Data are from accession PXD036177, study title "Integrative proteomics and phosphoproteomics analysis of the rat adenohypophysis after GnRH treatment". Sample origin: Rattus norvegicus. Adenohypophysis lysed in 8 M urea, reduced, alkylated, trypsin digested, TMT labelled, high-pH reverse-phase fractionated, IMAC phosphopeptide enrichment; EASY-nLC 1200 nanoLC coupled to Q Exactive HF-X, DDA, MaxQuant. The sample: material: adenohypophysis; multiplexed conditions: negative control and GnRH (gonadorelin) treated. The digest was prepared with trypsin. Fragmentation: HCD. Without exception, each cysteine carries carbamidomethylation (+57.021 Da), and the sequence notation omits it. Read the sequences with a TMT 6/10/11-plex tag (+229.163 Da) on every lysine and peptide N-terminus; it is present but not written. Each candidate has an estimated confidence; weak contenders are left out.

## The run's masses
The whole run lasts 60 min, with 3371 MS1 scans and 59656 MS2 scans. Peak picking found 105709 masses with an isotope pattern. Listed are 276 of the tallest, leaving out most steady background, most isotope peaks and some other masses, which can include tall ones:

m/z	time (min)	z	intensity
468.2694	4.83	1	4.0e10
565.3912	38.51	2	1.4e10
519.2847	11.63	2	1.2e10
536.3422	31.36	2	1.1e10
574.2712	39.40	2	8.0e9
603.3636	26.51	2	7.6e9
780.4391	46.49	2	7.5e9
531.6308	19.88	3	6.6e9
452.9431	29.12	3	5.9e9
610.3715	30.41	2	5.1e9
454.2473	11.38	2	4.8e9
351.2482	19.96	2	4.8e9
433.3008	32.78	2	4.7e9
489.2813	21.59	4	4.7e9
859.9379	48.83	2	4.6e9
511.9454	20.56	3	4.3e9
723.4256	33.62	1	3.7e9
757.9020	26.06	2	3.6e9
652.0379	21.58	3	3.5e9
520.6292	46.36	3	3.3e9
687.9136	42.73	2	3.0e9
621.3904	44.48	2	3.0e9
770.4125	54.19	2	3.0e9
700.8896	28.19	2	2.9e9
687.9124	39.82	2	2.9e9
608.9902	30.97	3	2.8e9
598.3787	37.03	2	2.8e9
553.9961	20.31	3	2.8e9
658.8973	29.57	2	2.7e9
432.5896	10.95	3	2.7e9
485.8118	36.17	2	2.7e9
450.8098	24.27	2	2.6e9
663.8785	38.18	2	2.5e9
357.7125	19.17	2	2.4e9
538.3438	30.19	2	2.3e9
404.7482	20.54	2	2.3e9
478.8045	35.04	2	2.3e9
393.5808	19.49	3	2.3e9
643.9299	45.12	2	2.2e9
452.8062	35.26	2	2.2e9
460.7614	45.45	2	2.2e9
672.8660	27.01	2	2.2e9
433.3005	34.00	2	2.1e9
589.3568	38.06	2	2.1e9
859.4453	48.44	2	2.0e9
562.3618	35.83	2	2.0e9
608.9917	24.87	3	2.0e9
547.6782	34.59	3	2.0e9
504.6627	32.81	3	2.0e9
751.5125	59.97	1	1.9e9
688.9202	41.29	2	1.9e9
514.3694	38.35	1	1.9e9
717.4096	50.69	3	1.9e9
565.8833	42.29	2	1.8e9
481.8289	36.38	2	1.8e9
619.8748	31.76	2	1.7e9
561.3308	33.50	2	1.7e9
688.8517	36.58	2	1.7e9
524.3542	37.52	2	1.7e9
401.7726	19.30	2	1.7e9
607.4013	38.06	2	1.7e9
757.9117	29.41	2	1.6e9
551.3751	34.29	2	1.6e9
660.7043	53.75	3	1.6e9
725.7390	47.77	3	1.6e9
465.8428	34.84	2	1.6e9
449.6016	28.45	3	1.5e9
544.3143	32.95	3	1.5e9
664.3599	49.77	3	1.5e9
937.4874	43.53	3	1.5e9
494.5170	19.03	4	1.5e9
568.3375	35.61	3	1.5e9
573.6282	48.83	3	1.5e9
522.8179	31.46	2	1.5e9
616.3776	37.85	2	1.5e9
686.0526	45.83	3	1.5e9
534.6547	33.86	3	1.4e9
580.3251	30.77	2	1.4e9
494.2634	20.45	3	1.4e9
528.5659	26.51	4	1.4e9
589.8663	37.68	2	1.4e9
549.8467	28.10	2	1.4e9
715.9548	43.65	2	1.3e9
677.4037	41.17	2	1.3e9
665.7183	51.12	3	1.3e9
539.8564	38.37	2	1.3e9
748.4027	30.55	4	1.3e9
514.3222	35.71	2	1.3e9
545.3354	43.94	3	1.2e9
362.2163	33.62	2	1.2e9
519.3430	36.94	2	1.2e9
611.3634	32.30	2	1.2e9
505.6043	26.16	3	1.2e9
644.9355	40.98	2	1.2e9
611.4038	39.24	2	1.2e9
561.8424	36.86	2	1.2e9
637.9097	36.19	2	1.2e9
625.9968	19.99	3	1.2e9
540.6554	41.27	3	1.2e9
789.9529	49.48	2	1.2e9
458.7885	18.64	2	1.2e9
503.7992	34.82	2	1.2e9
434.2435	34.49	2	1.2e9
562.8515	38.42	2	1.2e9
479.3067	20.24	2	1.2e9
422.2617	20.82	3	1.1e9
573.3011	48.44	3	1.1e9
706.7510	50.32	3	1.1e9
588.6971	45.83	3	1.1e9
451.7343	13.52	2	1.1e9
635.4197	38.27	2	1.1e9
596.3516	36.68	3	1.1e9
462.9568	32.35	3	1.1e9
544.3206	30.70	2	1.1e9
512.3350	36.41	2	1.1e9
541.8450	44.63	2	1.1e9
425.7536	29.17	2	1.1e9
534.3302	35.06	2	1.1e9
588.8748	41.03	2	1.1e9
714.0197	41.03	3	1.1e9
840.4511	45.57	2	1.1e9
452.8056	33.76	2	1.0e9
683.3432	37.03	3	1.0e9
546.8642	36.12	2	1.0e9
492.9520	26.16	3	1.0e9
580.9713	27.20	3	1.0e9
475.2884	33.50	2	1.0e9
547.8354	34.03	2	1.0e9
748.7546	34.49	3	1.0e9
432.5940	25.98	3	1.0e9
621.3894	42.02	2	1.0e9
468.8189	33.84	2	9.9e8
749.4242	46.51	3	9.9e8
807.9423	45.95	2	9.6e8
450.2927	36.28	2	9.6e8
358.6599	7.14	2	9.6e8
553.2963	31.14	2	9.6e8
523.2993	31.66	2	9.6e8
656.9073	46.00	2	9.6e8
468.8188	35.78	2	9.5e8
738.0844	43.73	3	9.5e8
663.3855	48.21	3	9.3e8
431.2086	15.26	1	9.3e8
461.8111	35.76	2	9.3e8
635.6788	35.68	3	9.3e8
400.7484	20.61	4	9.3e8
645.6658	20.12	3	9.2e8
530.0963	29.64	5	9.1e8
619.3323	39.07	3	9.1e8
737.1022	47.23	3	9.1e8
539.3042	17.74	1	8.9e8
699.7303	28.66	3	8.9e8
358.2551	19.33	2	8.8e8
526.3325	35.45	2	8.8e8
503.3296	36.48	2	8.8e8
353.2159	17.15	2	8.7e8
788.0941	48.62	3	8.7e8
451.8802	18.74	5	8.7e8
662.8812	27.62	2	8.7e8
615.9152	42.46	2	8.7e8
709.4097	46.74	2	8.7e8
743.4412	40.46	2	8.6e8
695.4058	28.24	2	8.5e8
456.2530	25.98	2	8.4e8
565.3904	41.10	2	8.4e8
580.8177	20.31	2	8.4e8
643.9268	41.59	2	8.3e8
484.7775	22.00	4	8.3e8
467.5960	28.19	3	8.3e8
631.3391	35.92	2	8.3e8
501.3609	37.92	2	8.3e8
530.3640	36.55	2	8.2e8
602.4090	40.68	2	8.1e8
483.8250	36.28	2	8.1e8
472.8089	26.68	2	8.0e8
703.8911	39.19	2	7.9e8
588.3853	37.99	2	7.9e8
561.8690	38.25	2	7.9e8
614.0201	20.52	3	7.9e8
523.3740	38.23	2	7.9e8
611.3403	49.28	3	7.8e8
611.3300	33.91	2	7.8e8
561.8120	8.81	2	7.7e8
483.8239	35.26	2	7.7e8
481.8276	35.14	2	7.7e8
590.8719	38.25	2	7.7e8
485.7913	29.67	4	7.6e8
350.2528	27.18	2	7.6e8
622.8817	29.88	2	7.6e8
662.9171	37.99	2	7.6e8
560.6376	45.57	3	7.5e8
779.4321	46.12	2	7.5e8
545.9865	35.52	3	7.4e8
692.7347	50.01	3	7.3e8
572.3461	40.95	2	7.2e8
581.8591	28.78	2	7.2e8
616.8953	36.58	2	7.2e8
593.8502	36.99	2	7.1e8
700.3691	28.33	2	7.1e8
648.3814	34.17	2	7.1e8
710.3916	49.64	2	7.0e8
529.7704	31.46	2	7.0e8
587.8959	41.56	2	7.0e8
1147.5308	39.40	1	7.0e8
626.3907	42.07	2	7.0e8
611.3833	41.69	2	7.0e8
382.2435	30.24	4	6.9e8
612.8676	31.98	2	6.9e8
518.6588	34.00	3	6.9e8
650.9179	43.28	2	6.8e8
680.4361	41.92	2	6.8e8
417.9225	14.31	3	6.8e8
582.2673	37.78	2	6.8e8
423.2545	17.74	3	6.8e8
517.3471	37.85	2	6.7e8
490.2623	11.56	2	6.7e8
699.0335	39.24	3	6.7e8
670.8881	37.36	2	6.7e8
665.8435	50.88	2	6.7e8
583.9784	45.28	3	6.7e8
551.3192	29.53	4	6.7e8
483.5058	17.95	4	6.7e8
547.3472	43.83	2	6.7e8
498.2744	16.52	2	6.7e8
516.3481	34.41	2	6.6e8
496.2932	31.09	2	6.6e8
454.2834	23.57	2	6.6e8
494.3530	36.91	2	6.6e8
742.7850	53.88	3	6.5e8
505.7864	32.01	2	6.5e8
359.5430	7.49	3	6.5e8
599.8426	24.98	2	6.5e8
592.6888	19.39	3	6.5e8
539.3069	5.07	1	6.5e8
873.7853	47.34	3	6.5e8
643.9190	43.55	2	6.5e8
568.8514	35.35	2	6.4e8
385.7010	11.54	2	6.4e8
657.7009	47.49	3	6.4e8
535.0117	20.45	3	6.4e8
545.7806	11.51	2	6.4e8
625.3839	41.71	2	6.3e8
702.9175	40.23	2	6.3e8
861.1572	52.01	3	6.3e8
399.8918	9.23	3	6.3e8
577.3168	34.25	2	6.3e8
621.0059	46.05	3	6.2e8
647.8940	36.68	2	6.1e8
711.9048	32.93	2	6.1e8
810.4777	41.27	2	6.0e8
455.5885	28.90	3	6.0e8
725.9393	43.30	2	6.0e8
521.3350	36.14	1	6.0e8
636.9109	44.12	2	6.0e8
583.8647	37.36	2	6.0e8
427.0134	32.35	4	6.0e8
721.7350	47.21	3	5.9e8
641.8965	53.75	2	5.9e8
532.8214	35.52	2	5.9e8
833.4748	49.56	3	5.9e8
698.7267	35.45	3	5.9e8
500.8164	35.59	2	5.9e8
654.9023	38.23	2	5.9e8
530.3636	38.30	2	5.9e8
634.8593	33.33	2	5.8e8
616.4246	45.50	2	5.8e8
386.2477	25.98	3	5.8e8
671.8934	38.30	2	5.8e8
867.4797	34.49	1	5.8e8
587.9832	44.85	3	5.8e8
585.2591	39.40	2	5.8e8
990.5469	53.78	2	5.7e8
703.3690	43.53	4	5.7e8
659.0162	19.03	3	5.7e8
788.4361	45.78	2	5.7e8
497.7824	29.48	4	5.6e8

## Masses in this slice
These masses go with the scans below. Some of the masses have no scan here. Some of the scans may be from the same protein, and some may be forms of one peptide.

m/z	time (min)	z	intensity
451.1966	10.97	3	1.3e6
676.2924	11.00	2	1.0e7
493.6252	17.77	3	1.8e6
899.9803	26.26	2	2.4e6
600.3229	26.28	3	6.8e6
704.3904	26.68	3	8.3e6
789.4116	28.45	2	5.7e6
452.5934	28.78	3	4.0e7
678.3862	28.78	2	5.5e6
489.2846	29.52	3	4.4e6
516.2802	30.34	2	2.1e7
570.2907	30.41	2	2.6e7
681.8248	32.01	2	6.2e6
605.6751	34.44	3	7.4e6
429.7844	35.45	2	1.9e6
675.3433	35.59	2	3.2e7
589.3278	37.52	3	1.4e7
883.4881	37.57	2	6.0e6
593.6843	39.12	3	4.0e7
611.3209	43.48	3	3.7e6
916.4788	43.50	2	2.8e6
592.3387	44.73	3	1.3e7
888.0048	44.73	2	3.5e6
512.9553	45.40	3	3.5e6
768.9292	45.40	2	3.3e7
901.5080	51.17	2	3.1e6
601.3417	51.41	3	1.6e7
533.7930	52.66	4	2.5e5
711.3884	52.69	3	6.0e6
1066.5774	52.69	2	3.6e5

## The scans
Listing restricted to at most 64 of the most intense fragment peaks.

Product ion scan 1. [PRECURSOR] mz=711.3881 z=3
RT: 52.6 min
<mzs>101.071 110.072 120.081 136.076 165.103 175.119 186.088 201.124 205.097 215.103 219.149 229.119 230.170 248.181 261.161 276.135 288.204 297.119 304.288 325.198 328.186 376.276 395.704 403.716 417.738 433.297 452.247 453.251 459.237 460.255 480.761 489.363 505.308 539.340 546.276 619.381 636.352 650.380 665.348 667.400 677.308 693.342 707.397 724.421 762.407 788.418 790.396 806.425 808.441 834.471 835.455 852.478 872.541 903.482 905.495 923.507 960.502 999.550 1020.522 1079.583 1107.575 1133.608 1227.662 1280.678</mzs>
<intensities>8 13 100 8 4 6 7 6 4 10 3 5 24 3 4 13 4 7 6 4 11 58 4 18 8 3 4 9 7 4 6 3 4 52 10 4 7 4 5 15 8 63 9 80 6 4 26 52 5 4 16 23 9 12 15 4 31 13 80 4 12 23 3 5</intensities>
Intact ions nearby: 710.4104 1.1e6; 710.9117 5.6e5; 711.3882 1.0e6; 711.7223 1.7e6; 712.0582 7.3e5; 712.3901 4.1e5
Match: NDSFIVDLFQGQYK
Confidence in the match: 0.99
Ions assigned:
mz,ion
120.081,F immonium
1020.522,b7
724.421,y4
693.342,b4
376.276,y1
539.340,y2
806.425,b5
230.170,whole tag
1133.608,b8
852.478,y5
835.455,y5-NH3
667.400,y3
905.495,b6
999.550,y6
276.135,int(FQ)
328.186,int(IVD)
546.276,b3
215.103,int(VD)
707.397,y4-NH3
101.071,Q immonium
136.076,Y immonium
186.088,int(QG)
459.237,b2
201.124,int(DL-CO)
1280.678,b9
665.348,a4
229.119,int(DL)
261.161,int(FI)
788.418,b5-H2O
1227.662,y8

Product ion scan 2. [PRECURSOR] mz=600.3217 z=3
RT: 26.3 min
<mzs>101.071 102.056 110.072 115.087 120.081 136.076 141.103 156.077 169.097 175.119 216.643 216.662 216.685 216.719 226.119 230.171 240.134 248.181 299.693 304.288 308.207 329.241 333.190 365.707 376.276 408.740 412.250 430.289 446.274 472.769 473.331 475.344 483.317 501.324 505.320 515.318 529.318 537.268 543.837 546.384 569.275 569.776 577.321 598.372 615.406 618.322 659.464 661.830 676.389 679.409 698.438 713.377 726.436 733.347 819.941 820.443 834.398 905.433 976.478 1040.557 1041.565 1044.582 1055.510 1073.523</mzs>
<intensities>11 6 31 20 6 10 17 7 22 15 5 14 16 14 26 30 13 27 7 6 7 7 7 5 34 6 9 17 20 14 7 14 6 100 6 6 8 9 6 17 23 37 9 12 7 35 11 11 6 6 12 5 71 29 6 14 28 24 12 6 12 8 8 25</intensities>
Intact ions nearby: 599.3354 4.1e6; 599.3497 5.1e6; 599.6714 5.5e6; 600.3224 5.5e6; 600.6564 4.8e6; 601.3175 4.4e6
Match: VTAPQPAATN[Deamidated]GDLASR
Confidence in the match: 0.99
Ions assigned:
mz,ion
501.324,b3
726.436,b5
618.322,y6
230.171,whole tag
733.347,y7
834.398,y8
226.119,int(PQ)
1073.523,y11
905.433,y9
169.097,int(AP)
446.274,y4
430.289,b2
141.103,int(AP-CO)
175.119,y1
240.134,int(PAA)
976.478,y10
598.372,b4
698.438,a5
101.071,Q immonium
537.268,y11^2
1055.510,y11-H2O
329.241,b1
473.331,a3
333.190,y3
483.317,b3-H2O

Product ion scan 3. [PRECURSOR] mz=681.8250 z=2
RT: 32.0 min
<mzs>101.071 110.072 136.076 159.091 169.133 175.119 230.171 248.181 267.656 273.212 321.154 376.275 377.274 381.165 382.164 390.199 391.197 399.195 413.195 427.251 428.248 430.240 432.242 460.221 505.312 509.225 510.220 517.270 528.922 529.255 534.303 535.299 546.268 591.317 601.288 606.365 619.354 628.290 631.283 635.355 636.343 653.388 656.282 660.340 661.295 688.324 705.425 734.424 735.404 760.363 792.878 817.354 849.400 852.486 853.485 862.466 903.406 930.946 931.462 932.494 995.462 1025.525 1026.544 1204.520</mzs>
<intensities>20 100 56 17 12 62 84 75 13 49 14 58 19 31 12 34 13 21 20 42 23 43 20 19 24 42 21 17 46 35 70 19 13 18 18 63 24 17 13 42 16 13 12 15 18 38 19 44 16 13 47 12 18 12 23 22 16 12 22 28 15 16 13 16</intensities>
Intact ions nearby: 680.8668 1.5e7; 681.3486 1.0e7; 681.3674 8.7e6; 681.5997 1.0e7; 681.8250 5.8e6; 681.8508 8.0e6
Match: DDGNWWQGR
Confidence in the match: 0.90
Ions assigned:
mz,ion
175.119,y1
529.255,y4-NH3
101.071,Q immonium
460.221,b2
159.091,W immonium
903.406,y7
546.268,y4
631.283,b4
817.354,b5

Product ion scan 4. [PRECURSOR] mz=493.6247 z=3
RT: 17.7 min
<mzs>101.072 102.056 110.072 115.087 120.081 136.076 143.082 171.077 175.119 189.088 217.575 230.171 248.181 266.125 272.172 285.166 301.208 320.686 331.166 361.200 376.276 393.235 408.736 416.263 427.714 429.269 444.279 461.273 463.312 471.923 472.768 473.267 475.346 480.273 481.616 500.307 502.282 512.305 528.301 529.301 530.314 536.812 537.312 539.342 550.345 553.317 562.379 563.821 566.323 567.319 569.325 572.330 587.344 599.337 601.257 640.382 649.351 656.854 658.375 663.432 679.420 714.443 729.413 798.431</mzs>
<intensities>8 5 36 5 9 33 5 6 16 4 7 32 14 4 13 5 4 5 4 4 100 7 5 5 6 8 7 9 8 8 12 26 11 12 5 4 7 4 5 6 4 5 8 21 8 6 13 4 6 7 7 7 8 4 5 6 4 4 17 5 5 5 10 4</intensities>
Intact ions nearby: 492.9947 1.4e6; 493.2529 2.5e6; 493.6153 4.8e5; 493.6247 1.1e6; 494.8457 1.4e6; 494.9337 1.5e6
Match: QAASAASTSVK
Confidence in the match: 0.98
Ions assigned:
mz,ion
376.276,y1
230.171,whole tag
658.375,b5
562.379,y3
475.346,y2
729.413,b6
587.344,b4
429.269,b2
101.072,Q immonium
569.325,b4-H2O
663.432,y4
500.307,b3
331.166,int(AAST)
798.431,b7-H2O

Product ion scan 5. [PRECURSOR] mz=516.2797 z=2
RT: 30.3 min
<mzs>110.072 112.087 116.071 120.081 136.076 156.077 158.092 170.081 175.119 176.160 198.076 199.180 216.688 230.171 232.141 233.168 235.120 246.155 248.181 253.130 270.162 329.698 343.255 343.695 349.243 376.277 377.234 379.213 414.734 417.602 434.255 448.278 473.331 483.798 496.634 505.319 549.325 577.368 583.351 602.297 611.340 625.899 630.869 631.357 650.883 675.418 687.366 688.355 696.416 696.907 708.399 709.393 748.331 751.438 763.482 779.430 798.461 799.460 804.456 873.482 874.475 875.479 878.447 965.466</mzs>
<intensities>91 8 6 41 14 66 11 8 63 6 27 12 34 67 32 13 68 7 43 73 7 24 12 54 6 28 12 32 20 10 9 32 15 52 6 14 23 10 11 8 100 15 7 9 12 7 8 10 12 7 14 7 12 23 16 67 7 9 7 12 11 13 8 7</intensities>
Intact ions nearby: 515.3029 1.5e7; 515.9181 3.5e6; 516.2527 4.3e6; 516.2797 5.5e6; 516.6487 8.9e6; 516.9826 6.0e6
Match: FAYPAPH
Confidence in the match: 0.99
Ions assigned:
mz,ion
611.340,b3
110.072,H immonium
253.130,y2
235.120,y2-H2O
230.171,whole tag
779.430,b5
156.077,y1
120.081,F immonium
448.278,b2
751.438,a5
136.076,Y immonium
708.399,b4
583.351,a3
349.243,a1

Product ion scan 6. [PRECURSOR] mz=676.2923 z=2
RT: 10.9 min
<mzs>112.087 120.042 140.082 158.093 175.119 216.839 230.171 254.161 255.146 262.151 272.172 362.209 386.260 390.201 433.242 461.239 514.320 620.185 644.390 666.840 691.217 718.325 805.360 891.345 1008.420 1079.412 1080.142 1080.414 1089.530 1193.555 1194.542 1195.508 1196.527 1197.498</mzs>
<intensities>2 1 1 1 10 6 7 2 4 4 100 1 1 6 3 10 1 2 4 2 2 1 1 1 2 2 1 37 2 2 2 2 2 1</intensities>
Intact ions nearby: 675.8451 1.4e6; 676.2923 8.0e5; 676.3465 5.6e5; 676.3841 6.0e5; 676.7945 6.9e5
Match: CAPCSCDPR
Confidence in the match: 0.90
Ions assigned:
mz,ion
272.172,y2
1080.414,b7
175.119,y1
461.239,b2
230.171,whole tag
390.201,b1
255.146,y2-NH3
433.242,a2
620.185,int(PCSCD)
254.161,y2-H2O
112.087,R-NH3 immonium
891.345,y7
362.209,a1
158.093,y1-NH3
805.360,b5
718.325,b4

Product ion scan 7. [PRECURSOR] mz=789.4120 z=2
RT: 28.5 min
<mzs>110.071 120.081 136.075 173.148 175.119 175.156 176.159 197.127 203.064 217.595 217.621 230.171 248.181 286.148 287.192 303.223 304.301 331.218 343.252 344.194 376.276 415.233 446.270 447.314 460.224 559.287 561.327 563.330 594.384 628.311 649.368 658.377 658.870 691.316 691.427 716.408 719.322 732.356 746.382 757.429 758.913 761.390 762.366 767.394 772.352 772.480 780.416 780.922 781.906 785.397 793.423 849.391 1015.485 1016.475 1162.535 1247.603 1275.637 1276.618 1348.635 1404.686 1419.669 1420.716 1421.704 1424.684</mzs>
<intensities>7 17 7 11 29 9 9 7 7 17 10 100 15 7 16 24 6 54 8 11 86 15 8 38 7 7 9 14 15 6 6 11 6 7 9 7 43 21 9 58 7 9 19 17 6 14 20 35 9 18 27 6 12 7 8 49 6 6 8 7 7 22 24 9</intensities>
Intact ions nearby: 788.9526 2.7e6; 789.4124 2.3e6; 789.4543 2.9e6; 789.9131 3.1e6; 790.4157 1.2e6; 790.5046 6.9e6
Match: TPNQDTEFLQR
Confidence in the match: 0.99
Ions assigned:
mz,ion
230.171,whole tag
331.218,b1
1247.603,y10
175.119,y1
793.423,y6
303.223,a1
785.397,b5
120.081,F immonium
767.394,b5-H2O
563.330,y4
1015.485,b7
286.148,y2-NH3
1275.637,b9

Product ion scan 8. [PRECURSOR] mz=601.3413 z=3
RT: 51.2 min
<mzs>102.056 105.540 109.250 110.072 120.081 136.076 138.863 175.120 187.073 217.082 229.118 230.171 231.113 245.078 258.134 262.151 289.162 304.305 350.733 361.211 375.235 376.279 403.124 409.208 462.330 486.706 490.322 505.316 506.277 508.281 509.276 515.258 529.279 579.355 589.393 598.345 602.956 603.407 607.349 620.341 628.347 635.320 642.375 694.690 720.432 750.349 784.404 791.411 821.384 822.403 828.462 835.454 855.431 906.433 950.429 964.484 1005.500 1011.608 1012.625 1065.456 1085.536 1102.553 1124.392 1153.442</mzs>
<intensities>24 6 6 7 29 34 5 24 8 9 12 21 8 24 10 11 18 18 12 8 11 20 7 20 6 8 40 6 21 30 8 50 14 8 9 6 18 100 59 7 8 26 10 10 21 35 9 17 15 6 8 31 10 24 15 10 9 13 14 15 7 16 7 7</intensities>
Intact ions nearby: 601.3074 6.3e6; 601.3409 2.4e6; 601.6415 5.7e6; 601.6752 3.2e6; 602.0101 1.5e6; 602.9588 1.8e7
Match: FILPPVDYLPENR
Confidence in the match: 0.99
Ions assigned:
mz,ion
603.407,b3
515.258,y4
490.322,b2
136.076,Y immonium
120.081,F immonium
102.056,E immonium
906.433,y7
175.120,y1
230.171,whole tag
409.208,int(PPVD)
289.162,y2
791.411,y6
1102.553,y9
1011.608,b7
258.134,y4^2
1005.500,y8
628.347,y5
1085.536,y9-NH3
462.330,a2

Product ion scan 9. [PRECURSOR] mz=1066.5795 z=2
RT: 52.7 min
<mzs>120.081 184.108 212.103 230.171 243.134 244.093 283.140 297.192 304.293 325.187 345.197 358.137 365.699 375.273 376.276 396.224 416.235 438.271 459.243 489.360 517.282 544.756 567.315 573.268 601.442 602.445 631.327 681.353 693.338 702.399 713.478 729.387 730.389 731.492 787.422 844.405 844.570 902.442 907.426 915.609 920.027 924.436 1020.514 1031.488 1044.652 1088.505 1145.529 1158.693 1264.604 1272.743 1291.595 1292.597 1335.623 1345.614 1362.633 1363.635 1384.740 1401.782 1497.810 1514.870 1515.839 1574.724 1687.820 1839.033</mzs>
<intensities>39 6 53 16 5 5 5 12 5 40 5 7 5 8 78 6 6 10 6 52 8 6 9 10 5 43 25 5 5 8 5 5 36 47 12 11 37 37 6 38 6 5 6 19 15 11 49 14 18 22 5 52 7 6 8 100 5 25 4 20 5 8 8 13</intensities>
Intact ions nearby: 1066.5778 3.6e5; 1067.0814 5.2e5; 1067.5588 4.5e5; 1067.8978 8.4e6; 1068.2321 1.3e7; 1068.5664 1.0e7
Match: DFM[Oxidation]ATNPEHLEILK
Confidence in the match: 0.80
Ions assigned:
mz,ion
376.276,y1
489.360,y2
731.492,y4
602.445,y3
120.081,F immonium
844.570,y5
230.171,whole tag
907.426,b6-H2O
345.197,b1
713.478,y4-H2O

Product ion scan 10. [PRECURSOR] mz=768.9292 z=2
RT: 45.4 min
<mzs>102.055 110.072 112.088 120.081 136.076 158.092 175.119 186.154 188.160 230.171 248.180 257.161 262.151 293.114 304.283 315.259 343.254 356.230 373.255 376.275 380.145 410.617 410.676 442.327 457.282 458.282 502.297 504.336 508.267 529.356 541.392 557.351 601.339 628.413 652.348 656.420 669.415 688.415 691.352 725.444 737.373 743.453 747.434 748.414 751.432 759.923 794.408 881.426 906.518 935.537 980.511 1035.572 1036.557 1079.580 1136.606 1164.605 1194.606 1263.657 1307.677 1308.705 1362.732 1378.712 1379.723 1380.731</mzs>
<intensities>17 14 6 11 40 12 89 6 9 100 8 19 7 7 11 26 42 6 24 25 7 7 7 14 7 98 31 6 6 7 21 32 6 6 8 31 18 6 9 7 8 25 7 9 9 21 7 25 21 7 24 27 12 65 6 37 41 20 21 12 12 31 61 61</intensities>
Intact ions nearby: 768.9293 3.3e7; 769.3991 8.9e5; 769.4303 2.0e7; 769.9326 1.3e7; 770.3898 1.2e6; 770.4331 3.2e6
Match: LDVVSYEEVVR
Confidence in the match: 0.99
Ions assigned:
mz,ion
230.171,whole tag
458.282,b2
175.119,y1
1079.580,y9
343.254,b1
1194.606,y10
136.076,Y immonium
1164.605,b8
557.351,b3
656.420,b4
502.297,y4
1035.572,b7
315.259,a1
743.453,b5
881.426,y7
980.511,y8
373.255,y3
906.518,b6
759.923,precursor-H2O^2
1263.657,b9
257.161,y2-NH3
102.055,E immonium
1362.732,b10
158.092,y1-NH3
725.444,b5-H2O
529.356,a3
794.408,y6
380.145,int(SYE)
293.114,int(YE)
1136.606,a8
356.230,y3-NH3
112.088,R-NH3 immonium

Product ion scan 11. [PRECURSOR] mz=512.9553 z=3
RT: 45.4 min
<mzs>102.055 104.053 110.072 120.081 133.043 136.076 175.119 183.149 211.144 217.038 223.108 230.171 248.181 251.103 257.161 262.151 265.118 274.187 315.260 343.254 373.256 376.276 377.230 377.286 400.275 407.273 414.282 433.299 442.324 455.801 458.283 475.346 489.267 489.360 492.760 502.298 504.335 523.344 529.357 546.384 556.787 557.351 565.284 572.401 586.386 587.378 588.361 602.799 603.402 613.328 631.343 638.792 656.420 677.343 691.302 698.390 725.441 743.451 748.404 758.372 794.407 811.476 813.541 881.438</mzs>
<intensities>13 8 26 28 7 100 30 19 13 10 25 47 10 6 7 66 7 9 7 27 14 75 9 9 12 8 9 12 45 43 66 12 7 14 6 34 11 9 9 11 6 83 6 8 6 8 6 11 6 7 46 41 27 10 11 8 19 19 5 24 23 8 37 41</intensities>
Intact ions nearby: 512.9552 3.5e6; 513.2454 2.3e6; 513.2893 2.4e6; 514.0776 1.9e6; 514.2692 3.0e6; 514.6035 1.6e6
Same neutral mass as scan 10, at another charge and at about the same time. Recurring here: that scan's b3, b4, b5, y1, y3, y4, y6 and y7.
Match: LDVVSYEEVVR
Confidence in the match: 0.99
Ions assigned:
mz,ion
136.076,Y immonium
557.351,b3
458.283,b2
230.171,whole tag
631.343,y5
881.438,y7
502.298,y4
175.119,y1
656.420,b4
343.254,b1
223.108,int(SY-CO)
794.407,y6
725.441,b5-H2O
743.451,b5
373.256,y3
102.055,E immonium
529.357,a3
274.187,y2
613.328,y5-H2O
315.260,a1
257.161,y2-NH3
251.103,int(SY)

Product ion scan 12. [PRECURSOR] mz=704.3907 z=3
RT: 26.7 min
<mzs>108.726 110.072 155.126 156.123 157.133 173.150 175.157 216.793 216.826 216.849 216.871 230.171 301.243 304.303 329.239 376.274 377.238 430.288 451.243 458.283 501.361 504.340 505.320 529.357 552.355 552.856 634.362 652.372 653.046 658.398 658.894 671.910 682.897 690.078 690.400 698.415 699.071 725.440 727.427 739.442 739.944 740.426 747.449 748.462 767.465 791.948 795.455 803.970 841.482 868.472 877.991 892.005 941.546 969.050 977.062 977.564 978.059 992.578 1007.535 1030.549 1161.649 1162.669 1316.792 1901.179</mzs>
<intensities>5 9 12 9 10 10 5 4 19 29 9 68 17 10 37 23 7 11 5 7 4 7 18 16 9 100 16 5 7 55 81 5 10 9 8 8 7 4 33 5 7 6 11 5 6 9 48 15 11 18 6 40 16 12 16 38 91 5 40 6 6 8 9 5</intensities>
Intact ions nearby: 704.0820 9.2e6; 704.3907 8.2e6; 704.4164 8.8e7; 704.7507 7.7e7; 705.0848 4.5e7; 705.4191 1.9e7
Match: not identified
Part of the spectrum fits: VTVEHPDKLEEK (3+, m/z 704.42): y1 376.274, b2 430.288, y2 505.320, b3 529.357, y3 634.362, b4 658.398, y4 747.449, b5 795.455, b7 1007.535

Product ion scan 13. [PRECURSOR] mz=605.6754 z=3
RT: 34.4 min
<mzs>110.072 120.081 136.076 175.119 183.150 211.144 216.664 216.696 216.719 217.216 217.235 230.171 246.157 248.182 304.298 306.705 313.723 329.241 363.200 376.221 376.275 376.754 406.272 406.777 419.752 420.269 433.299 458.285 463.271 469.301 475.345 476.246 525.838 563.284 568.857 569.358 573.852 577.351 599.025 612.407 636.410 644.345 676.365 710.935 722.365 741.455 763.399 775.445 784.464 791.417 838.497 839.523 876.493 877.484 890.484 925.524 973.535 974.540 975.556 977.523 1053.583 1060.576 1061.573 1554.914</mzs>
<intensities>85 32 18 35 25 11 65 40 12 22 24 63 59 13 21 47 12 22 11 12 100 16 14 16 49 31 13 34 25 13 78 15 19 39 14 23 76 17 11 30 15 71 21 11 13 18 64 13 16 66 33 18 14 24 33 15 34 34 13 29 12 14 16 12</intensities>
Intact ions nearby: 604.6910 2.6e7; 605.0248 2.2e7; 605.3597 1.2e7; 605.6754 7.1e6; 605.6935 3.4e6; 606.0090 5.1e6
Match: VAEDFVSPEHVK
Confidence in the match: 0.99
Ions assigned:
mz,ion
376.275,y1
110.072,H immonium
475.345,y2
644.345,b4
791.417,b5
230.171,whole tag
419.752,y5^2
306.705,y3^2
838.497,y5
890.484,b6
120.081,F immonium
612.407,y3
977.523,b7
463.271,y6^2
329.241,b1
741.455,y4
925.524,y6
Likely interfering peptide: RPAVVSPLSLSTEAR (3+, m/z 604.69): y1 175.119, y2 246.157, y4 476.246, y5 563.284, y6 676.365, y7 763.399, y9 973.535

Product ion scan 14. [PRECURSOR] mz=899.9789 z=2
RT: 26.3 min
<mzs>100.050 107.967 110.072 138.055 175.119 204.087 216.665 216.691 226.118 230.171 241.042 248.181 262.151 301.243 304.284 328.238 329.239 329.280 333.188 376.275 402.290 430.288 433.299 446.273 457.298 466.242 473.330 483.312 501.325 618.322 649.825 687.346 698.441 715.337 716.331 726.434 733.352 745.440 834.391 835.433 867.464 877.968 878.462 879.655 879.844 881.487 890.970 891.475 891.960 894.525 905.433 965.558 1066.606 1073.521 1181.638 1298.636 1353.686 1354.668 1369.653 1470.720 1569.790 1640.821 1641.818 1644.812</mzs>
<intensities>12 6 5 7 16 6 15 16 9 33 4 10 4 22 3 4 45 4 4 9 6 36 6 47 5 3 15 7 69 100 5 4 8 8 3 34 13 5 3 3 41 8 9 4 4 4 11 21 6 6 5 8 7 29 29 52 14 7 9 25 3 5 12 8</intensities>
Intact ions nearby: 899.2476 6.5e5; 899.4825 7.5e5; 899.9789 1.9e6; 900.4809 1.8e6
Same neutral mass as scan 2, in a different charge state and at about the same time. Recurring here: scan 2's y1, y3, y4, y6, y7, y8, y9 and y11.
Match: VTAPQPAATN[Deamidated]GDLASR
Confidence in the match: 0.99
Ions assigned:
mz,ion
618.322,y6
501.325,b3
1298.636,y13
446.273,y4
329.239,b1
430.288,b2
726.434,b5
230.171,whole tag
1073.521,y11
1181.638,b10
1470.720,y15
301.243,a1
891.475,precursor-NH3^2
175.119,y1
473.330,a3
1353.686,b12
733.352,y7
890.970,precursor-H2O^2
226.118,int(PQ)
698.441,a5
965.558,b8
715.337,y7-H2O
483.312,b3-H2O
1066.606,b9
402.290,a2
894.525,b7
905.433,y9
649.825,y13^2
333.188,y3
262.151,y2
834.391,y8

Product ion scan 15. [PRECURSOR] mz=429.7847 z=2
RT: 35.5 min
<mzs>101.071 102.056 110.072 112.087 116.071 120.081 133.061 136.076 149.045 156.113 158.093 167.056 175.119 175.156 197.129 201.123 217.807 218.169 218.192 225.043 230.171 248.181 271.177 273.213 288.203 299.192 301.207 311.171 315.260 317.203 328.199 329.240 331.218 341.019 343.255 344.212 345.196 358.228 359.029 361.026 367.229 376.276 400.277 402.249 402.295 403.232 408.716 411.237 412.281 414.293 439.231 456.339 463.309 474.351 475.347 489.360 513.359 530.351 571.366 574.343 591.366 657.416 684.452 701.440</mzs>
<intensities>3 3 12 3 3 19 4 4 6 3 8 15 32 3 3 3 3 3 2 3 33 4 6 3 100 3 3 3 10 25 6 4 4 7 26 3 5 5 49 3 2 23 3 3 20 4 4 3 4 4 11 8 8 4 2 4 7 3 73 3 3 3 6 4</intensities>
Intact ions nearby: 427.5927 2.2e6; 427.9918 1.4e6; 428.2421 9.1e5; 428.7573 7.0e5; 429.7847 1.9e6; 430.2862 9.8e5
Match: none found

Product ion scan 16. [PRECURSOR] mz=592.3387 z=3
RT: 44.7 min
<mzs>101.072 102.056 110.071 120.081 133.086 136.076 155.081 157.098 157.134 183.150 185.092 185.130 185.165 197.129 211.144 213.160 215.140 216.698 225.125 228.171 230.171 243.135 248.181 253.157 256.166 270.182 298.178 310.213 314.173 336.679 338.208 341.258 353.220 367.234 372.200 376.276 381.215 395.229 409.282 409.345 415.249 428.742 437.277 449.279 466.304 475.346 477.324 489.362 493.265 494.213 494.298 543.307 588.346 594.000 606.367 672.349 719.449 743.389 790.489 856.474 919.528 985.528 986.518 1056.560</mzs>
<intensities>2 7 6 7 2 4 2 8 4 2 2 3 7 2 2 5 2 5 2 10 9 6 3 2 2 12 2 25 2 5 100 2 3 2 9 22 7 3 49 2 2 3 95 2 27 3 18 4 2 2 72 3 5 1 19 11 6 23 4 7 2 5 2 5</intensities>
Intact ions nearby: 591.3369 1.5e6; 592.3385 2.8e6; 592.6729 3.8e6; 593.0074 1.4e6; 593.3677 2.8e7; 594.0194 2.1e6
Match: NAQEALEAIETK
Confidence in the match: 0.99
Ions assigned:
mz,ion
743.389,b5
376.276,y1
606.367,y3
477.324,y2
672.349,b4
230.171,whole tag
856.474,b6
102.056,E immonium
719.449,y4
985.528,b7
1056.560,b8
790.489,y5
543.307,b3
415.249,b2
101.072,Q immonium
919.528,y6

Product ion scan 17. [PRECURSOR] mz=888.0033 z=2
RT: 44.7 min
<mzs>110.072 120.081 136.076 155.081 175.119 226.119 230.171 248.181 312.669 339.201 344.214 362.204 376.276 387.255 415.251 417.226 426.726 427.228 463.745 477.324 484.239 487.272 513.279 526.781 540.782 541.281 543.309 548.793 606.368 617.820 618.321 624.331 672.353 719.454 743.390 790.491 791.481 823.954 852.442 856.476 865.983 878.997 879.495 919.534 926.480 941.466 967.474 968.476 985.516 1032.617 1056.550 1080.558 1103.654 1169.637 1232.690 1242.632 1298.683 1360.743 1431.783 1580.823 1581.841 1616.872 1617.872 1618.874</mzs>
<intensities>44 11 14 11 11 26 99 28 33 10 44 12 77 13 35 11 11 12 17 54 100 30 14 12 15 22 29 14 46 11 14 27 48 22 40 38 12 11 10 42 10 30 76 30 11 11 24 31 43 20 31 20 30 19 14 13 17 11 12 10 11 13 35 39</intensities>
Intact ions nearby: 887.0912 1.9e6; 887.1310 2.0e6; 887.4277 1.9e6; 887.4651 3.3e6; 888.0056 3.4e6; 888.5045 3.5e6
The same neutral mass as scan 16, in a different charge state and at about the same time. Shared peaks include scan 16's b7, b8, y1, y2, y3, y4, y5 and y6.
Match: NAQEALEAIETK
Confidence in the match: 0.99
Ions assigned:
mz,ion
230.171,whole tag
376.276,y1
879.495,precursor-NH3^2
477.324,y2
672.353,b4
606.368,y3
344.214,b1
985.516,b7
856.476,b6
743.390,b5
790.491,y5
415.251,b2
1056.550,b8
919.534,y6
878.997,precursor-H2O^2
1103.654,y8
543.309,b3
719.454,y4
1032.617,y7
1169.637,b9
1298.683,b10
1232.690,y9
387.255,a2
1431.783,y11
1360.743,y10

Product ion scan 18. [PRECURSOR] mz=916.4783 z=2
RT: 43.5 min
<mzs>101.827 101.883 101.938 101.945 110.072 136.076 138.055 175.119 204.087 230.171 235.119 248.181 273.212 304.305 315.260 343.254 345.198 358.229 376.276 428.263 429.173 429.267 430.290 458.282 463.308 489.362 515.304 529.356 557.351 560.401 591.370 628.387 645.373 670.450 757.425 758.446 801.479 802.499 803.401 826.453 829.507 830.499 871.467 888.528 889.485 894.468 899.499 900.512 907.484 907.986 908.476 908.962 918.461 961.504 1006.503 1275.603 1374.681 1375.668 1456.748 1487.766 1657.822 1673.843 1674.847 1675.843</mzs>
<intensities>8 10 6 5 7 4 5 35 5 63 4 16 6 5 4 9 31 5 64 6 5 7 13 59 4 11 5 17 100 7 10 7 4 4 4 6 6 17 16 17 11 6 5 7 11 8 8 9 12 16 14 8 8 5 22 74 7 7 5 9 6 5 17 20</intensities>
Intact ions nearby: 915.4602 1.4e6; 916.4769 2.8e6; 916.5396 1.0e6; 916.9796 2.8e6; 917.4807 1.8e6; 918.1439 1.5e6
Match: DLVPGDTVCLSVGDR
Confidence in the match: 0.90
Ions assigned:
mz,ion
557.351,b3
1275.603,y12
230.171,whole tag
458.282,b2
175.119,y1
345.198,b1
1006.503,y9
826.453,b6
529.356,a3
430.290,a2
1487.766,y14
1374.681,y13
1657.822,b14

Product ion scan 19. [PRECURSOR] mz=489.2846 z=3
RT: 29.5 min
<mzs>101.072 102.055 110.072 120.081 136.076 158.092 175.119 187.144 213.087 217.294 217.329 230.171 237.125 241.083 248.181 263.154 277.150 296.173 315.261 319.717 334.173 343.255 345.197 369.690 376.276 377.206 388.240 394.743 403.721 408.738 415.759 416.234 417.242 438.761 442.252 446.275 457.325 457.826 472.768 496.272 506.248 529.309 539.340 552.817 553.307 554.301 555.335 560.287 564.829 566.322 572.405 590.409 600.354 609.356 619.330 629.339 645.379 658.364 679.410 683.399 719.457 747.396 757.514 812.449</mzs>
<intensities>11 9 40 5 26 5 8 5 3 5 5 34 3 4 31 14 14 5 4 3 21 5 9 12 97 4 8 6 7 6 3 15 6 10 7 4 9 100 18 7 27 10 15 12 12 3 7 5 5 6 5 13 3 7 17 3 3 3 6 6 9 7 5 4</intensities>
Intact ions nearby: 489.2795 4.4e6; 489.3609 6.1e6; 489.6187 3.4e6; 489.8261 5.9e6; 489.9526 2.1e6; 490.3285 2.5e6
Match: M[Oxidation]ELQETIK
Confidence in the match: 0.99
Ions assigned:
mz,ion
376.276,y1
230.171,whole tag
506.248,b2
619.330,b3
590.409,y3
101.072,Q immonium
102.055,E immonium
719.457,y4
442.252,b2-CH4SO
555.335,b3-CH4SO
747.396,b4
377.206,b1

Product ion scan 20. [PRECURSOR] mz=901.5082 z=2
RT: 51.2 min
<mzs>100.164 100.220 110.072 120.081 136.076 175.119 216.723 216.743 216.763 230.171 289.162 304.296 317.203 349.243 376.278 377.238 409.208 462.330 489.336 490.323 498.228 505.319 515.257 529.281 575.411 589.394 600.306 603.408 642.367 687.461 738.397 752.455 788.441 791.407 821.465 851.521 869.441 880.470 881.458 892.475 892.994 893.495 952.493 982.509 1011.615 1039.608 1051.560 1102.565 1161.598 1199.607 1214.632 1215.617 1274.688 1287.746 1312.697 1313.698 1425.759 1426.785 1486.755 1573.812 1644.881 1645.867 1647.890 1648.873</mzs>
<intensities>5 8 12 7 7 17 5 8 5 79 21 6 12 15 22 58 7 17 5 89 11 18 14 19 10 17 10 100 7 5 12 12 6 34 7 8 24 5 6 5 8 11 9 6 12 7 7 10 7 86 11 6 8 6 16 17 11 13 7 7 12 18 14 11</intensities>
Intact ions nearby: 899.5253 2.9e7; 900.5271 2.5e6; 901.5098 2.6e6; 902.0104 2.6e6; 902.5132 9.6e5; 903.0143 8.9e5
Same neutral mass as scan 8, at another charge and at about the same time. Recurring here: scan 8's b2, b3, b7, y1, y2, y4, y6 and y9.
Match: FILPPVDYLPENR
Confidence in the match: 0.99
Ions assigned:
mz,ion
603.408,b3
490.323,b2
1199.607,y10
230.171,whole tag
377.238,b1
791.407,y6
289.162,y2
1313.698,y11 13C
175.119,y1
462.330,a2
1312.697,y11
349.243,a1
515.257,y4
1011.615,b7
498.228,y4-NH3
893.495,precursor-NH3^2 13C
1425.759,y12
1102.565,y9
600.306,y10^2
575.411,a3
892.994,precursor-NH3^2
136.076,Y immonium
409.208,int(PPVD)
120.081,F immonium
1287.746,b9
Likely interfering peptide: SPDIPQDWVTFLR (2+, m/z 901.99): b3 529.281, b4 642.367, y6 821.465, b7 982.509, y10 1274.688

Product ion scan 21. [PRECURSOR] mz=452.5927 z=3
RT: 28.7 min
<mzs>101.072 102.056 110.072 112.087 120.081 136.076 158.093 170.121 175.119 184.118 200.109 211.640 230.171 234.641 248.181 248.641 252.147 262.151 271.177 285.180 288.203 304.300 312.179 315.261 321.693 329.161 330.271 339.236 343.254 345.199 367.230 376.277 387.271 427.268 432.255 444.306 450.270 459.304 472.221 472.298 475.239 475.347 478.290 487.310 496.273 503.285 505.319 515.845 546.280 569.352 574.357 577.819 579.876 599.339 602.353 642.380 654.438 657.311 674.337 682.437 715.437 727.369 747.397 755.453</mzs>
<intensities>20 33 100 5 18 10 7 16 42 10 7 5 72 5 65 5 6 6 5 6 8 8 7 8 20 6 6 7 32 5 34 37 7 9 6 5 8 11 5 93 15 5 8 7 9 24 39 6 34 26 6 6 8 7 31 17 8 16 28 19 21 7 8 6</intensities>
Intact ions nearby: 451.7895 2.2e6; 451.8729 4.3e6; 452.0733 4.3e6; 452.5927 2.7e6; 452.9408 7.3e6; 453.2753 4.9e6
Match: LEPLQAYHR
Confidence in the match: 0.99
Ions assigned:
mz,ion
110.072,H immonium
472.298,b2
230.171,whole tag
175.119,y1
546.280,y4
102.056,E immonium
343.254,b1
674.337,y5
569.352,b3
101.072,Q immonium
682.437,b4
657.311,y5-NH3
475.239,y3
136.076,Y immonium
315.261,a1
654.438,a4
158.093,y1-NH3
312.179,y2
329.161,y5-NH3^2
444.306,a2
112.087,R-NH3 immonium

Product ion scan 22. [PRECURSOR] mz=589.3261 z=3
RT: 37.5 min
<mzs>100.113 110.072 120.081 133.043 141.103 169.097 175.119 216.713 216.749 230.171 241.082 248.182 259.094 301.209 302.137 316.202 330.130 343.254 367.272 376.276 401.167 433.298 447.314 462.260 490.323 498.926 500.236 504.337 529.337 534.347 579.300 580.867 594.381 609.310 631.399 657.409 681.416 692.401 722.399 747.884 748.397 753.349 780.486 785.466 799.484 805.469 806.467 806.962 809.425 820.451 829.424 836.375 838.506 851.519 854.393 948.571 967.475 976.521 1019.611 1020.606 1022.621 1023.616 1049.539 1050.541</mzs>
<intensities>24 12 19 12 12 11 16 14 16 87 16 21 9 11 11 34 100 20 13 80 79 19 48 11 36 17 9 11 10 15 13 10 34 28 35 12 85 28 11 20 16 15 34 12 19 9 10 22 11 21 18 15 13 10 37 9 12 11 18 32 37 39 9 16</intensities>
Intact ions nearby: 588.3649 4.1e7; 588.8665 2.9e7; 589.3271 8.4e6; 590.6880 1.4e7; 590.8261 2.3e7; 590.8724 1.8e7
Match: YSELSTAQQQLIR
Confidence in the match: 0.90
Ions assigned:
mz,ion
230.171,whole tag
609.310,b3
175.119,y1
657.409,y5
785.466,y6
809.425,b5
722.399,b4
462.260,b2-H2O

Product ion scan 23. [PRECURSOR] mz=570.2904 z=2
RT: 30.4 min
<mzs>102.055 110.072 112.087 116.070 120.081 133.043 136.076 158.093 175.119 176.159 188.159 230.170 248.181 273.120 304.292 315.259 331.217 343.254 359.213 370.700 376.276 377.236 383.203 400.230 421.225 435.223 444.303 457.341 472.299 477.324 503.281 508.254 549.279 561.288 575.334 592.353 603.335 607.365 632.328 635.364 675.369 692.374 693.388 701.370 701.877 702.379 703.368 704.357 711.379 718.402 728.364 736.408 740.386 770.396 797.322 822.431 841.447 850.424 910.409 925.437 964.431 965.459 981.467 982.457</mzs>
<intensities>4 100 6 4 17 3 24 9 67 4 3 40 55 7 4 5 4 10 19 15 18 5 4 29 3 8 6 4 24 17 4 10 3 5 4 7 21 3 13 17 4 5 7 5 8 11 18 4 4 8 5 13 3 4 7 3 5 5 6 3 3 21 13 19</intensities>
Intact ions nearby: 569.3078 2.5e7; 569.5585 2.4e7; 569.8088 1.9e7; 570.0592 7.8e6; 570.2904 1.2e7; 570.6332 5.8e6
Match: LCEAFDR
Confidence in the match: 0.99
Ions assigned:
mz,ion
175.119,y1
230.170,whole tag
965.459,b6
703.368,b4
120.081,F immonium
632.328,b3
343.254,b1
508.254,y4
158.093,y1-NH3
797.322,y6
273.120,y2-NH3
112.087,R-NH3 immonium
850.424,b5
315.259,a1
561.288,precursor-H2O^2
503.281,b2
102.055,E immonium
675.369,a4
133.043,C(cam) immonium
Likely interfering peptide: FPEHELNVDPQR (3+, m/z 570.63): y3 400.230, b3 603.335, y6 728.364, y7 841.447

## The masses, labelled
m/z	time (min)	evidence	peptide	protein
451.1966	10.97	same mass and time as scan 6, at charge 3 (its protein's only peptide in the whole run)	CAPCSCDPR	Lamc3 (rests on one peptide)
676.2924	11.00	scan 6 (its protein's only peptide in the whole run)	CAPCSCDPR	Lamc3 (rests on one peptide)
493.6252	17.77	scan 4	QAASAASTSVK	Ndufa6
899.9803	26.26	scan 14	VTAPQPAATN[Deamidated]GDLASR	Atp2c1
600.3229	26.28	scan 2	VTAPQPAATN[Deamidated]GDLASR	Atp2c1
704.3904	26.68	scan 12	unknown	-
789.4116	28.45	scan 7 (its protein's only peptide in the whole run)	TPNQDTEFLQR	Pnma2 (rests on one peptide)
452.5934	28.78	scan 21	LEPLQAYHR	Pofut1
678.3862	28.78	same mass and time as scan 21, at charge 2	LEPLQAYHR	Pofut1
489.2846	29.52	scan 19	M[Oxidation]ELQETIK	Ndufa6
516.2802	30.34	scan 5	FAYPAPH	Mpp1
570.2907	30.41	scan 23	LCEAFDR	Mpp1
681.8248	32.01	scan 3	DDGNWWQGR	Mpp1
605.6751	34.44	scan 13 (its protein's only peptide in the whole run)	VAEDFVSPEHVK	Kdm3a (rests on one peptide)
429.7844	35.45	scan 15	unknown	-
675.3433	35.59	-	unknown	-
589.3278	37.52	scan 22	YSELSTAQQQLIR	Xpot
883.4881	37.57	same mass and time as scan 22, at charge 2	YSELSTAQQQLIR	Xpot
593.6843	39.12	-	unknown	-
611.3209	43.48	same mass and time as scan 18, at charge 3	DLVPGDTVCLSVGDR	Atp2c1
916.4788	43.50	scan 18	DLVPGDTVCLSVGDR	Atp2c1
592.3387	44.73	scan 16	NAQEALEAIETK	Xpot
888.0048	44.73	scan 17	NAQEALEAIETK	Xpot
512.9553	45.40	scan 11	LDVVSYEEVVR	Mpp1
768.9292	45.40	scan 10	LDVVSYEEVVR	Mpp1
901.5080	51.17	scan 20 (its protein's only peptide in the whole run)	FILPPVDYLPENR	Usp6nl (rests on one peptide)
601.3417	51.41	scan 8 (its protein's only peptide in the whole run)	FILPPVDYLPENR	Usp6nl (rests on one peptide)
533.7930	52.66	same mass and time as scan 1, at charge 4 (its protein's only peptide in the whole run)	NDSFIVDLFQGQYK	Usp19 (rests on one peptide)
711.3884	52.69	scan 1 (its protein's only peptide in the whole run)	NDSFIVDLFQGQYK	Usp19 (rests on one peptide)
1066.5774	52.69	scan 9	DFM[Oxidation]ATNPEHLEILK (uncertain)	-

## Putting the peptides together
- Scans 2, 14 and 18: 2 peptides of Calcium-transporting ATPase type 2C member 1 (Atp2c1, Q64566). These scans cover residues 154-168 and 198-213 of its 919 residues.
- Scans 3, 5, 10, 11 and 23: 4 peptides of 55 kDa erythrocyte membrane protein (Mpp1, Q6F6B2). These scans cover residues 199-207, 267-277, 311-317 and 447-453 of its 467 residues.
- Scans 4 and 19: 2 peptides of NADH dehydrogenase [ubiquinone] 1 alpha subcomplex subunit 6 (Ndufa6, D4A3V2). These scans cover residues 10-20 and 90-97 of its 130 residues.
- Scans 16, 17 and 22: 2 peptides of Exportin-T (Xpot, A0A8I5ZT11). These scans cover residues 68-80 and 317-328 of its 962 residues.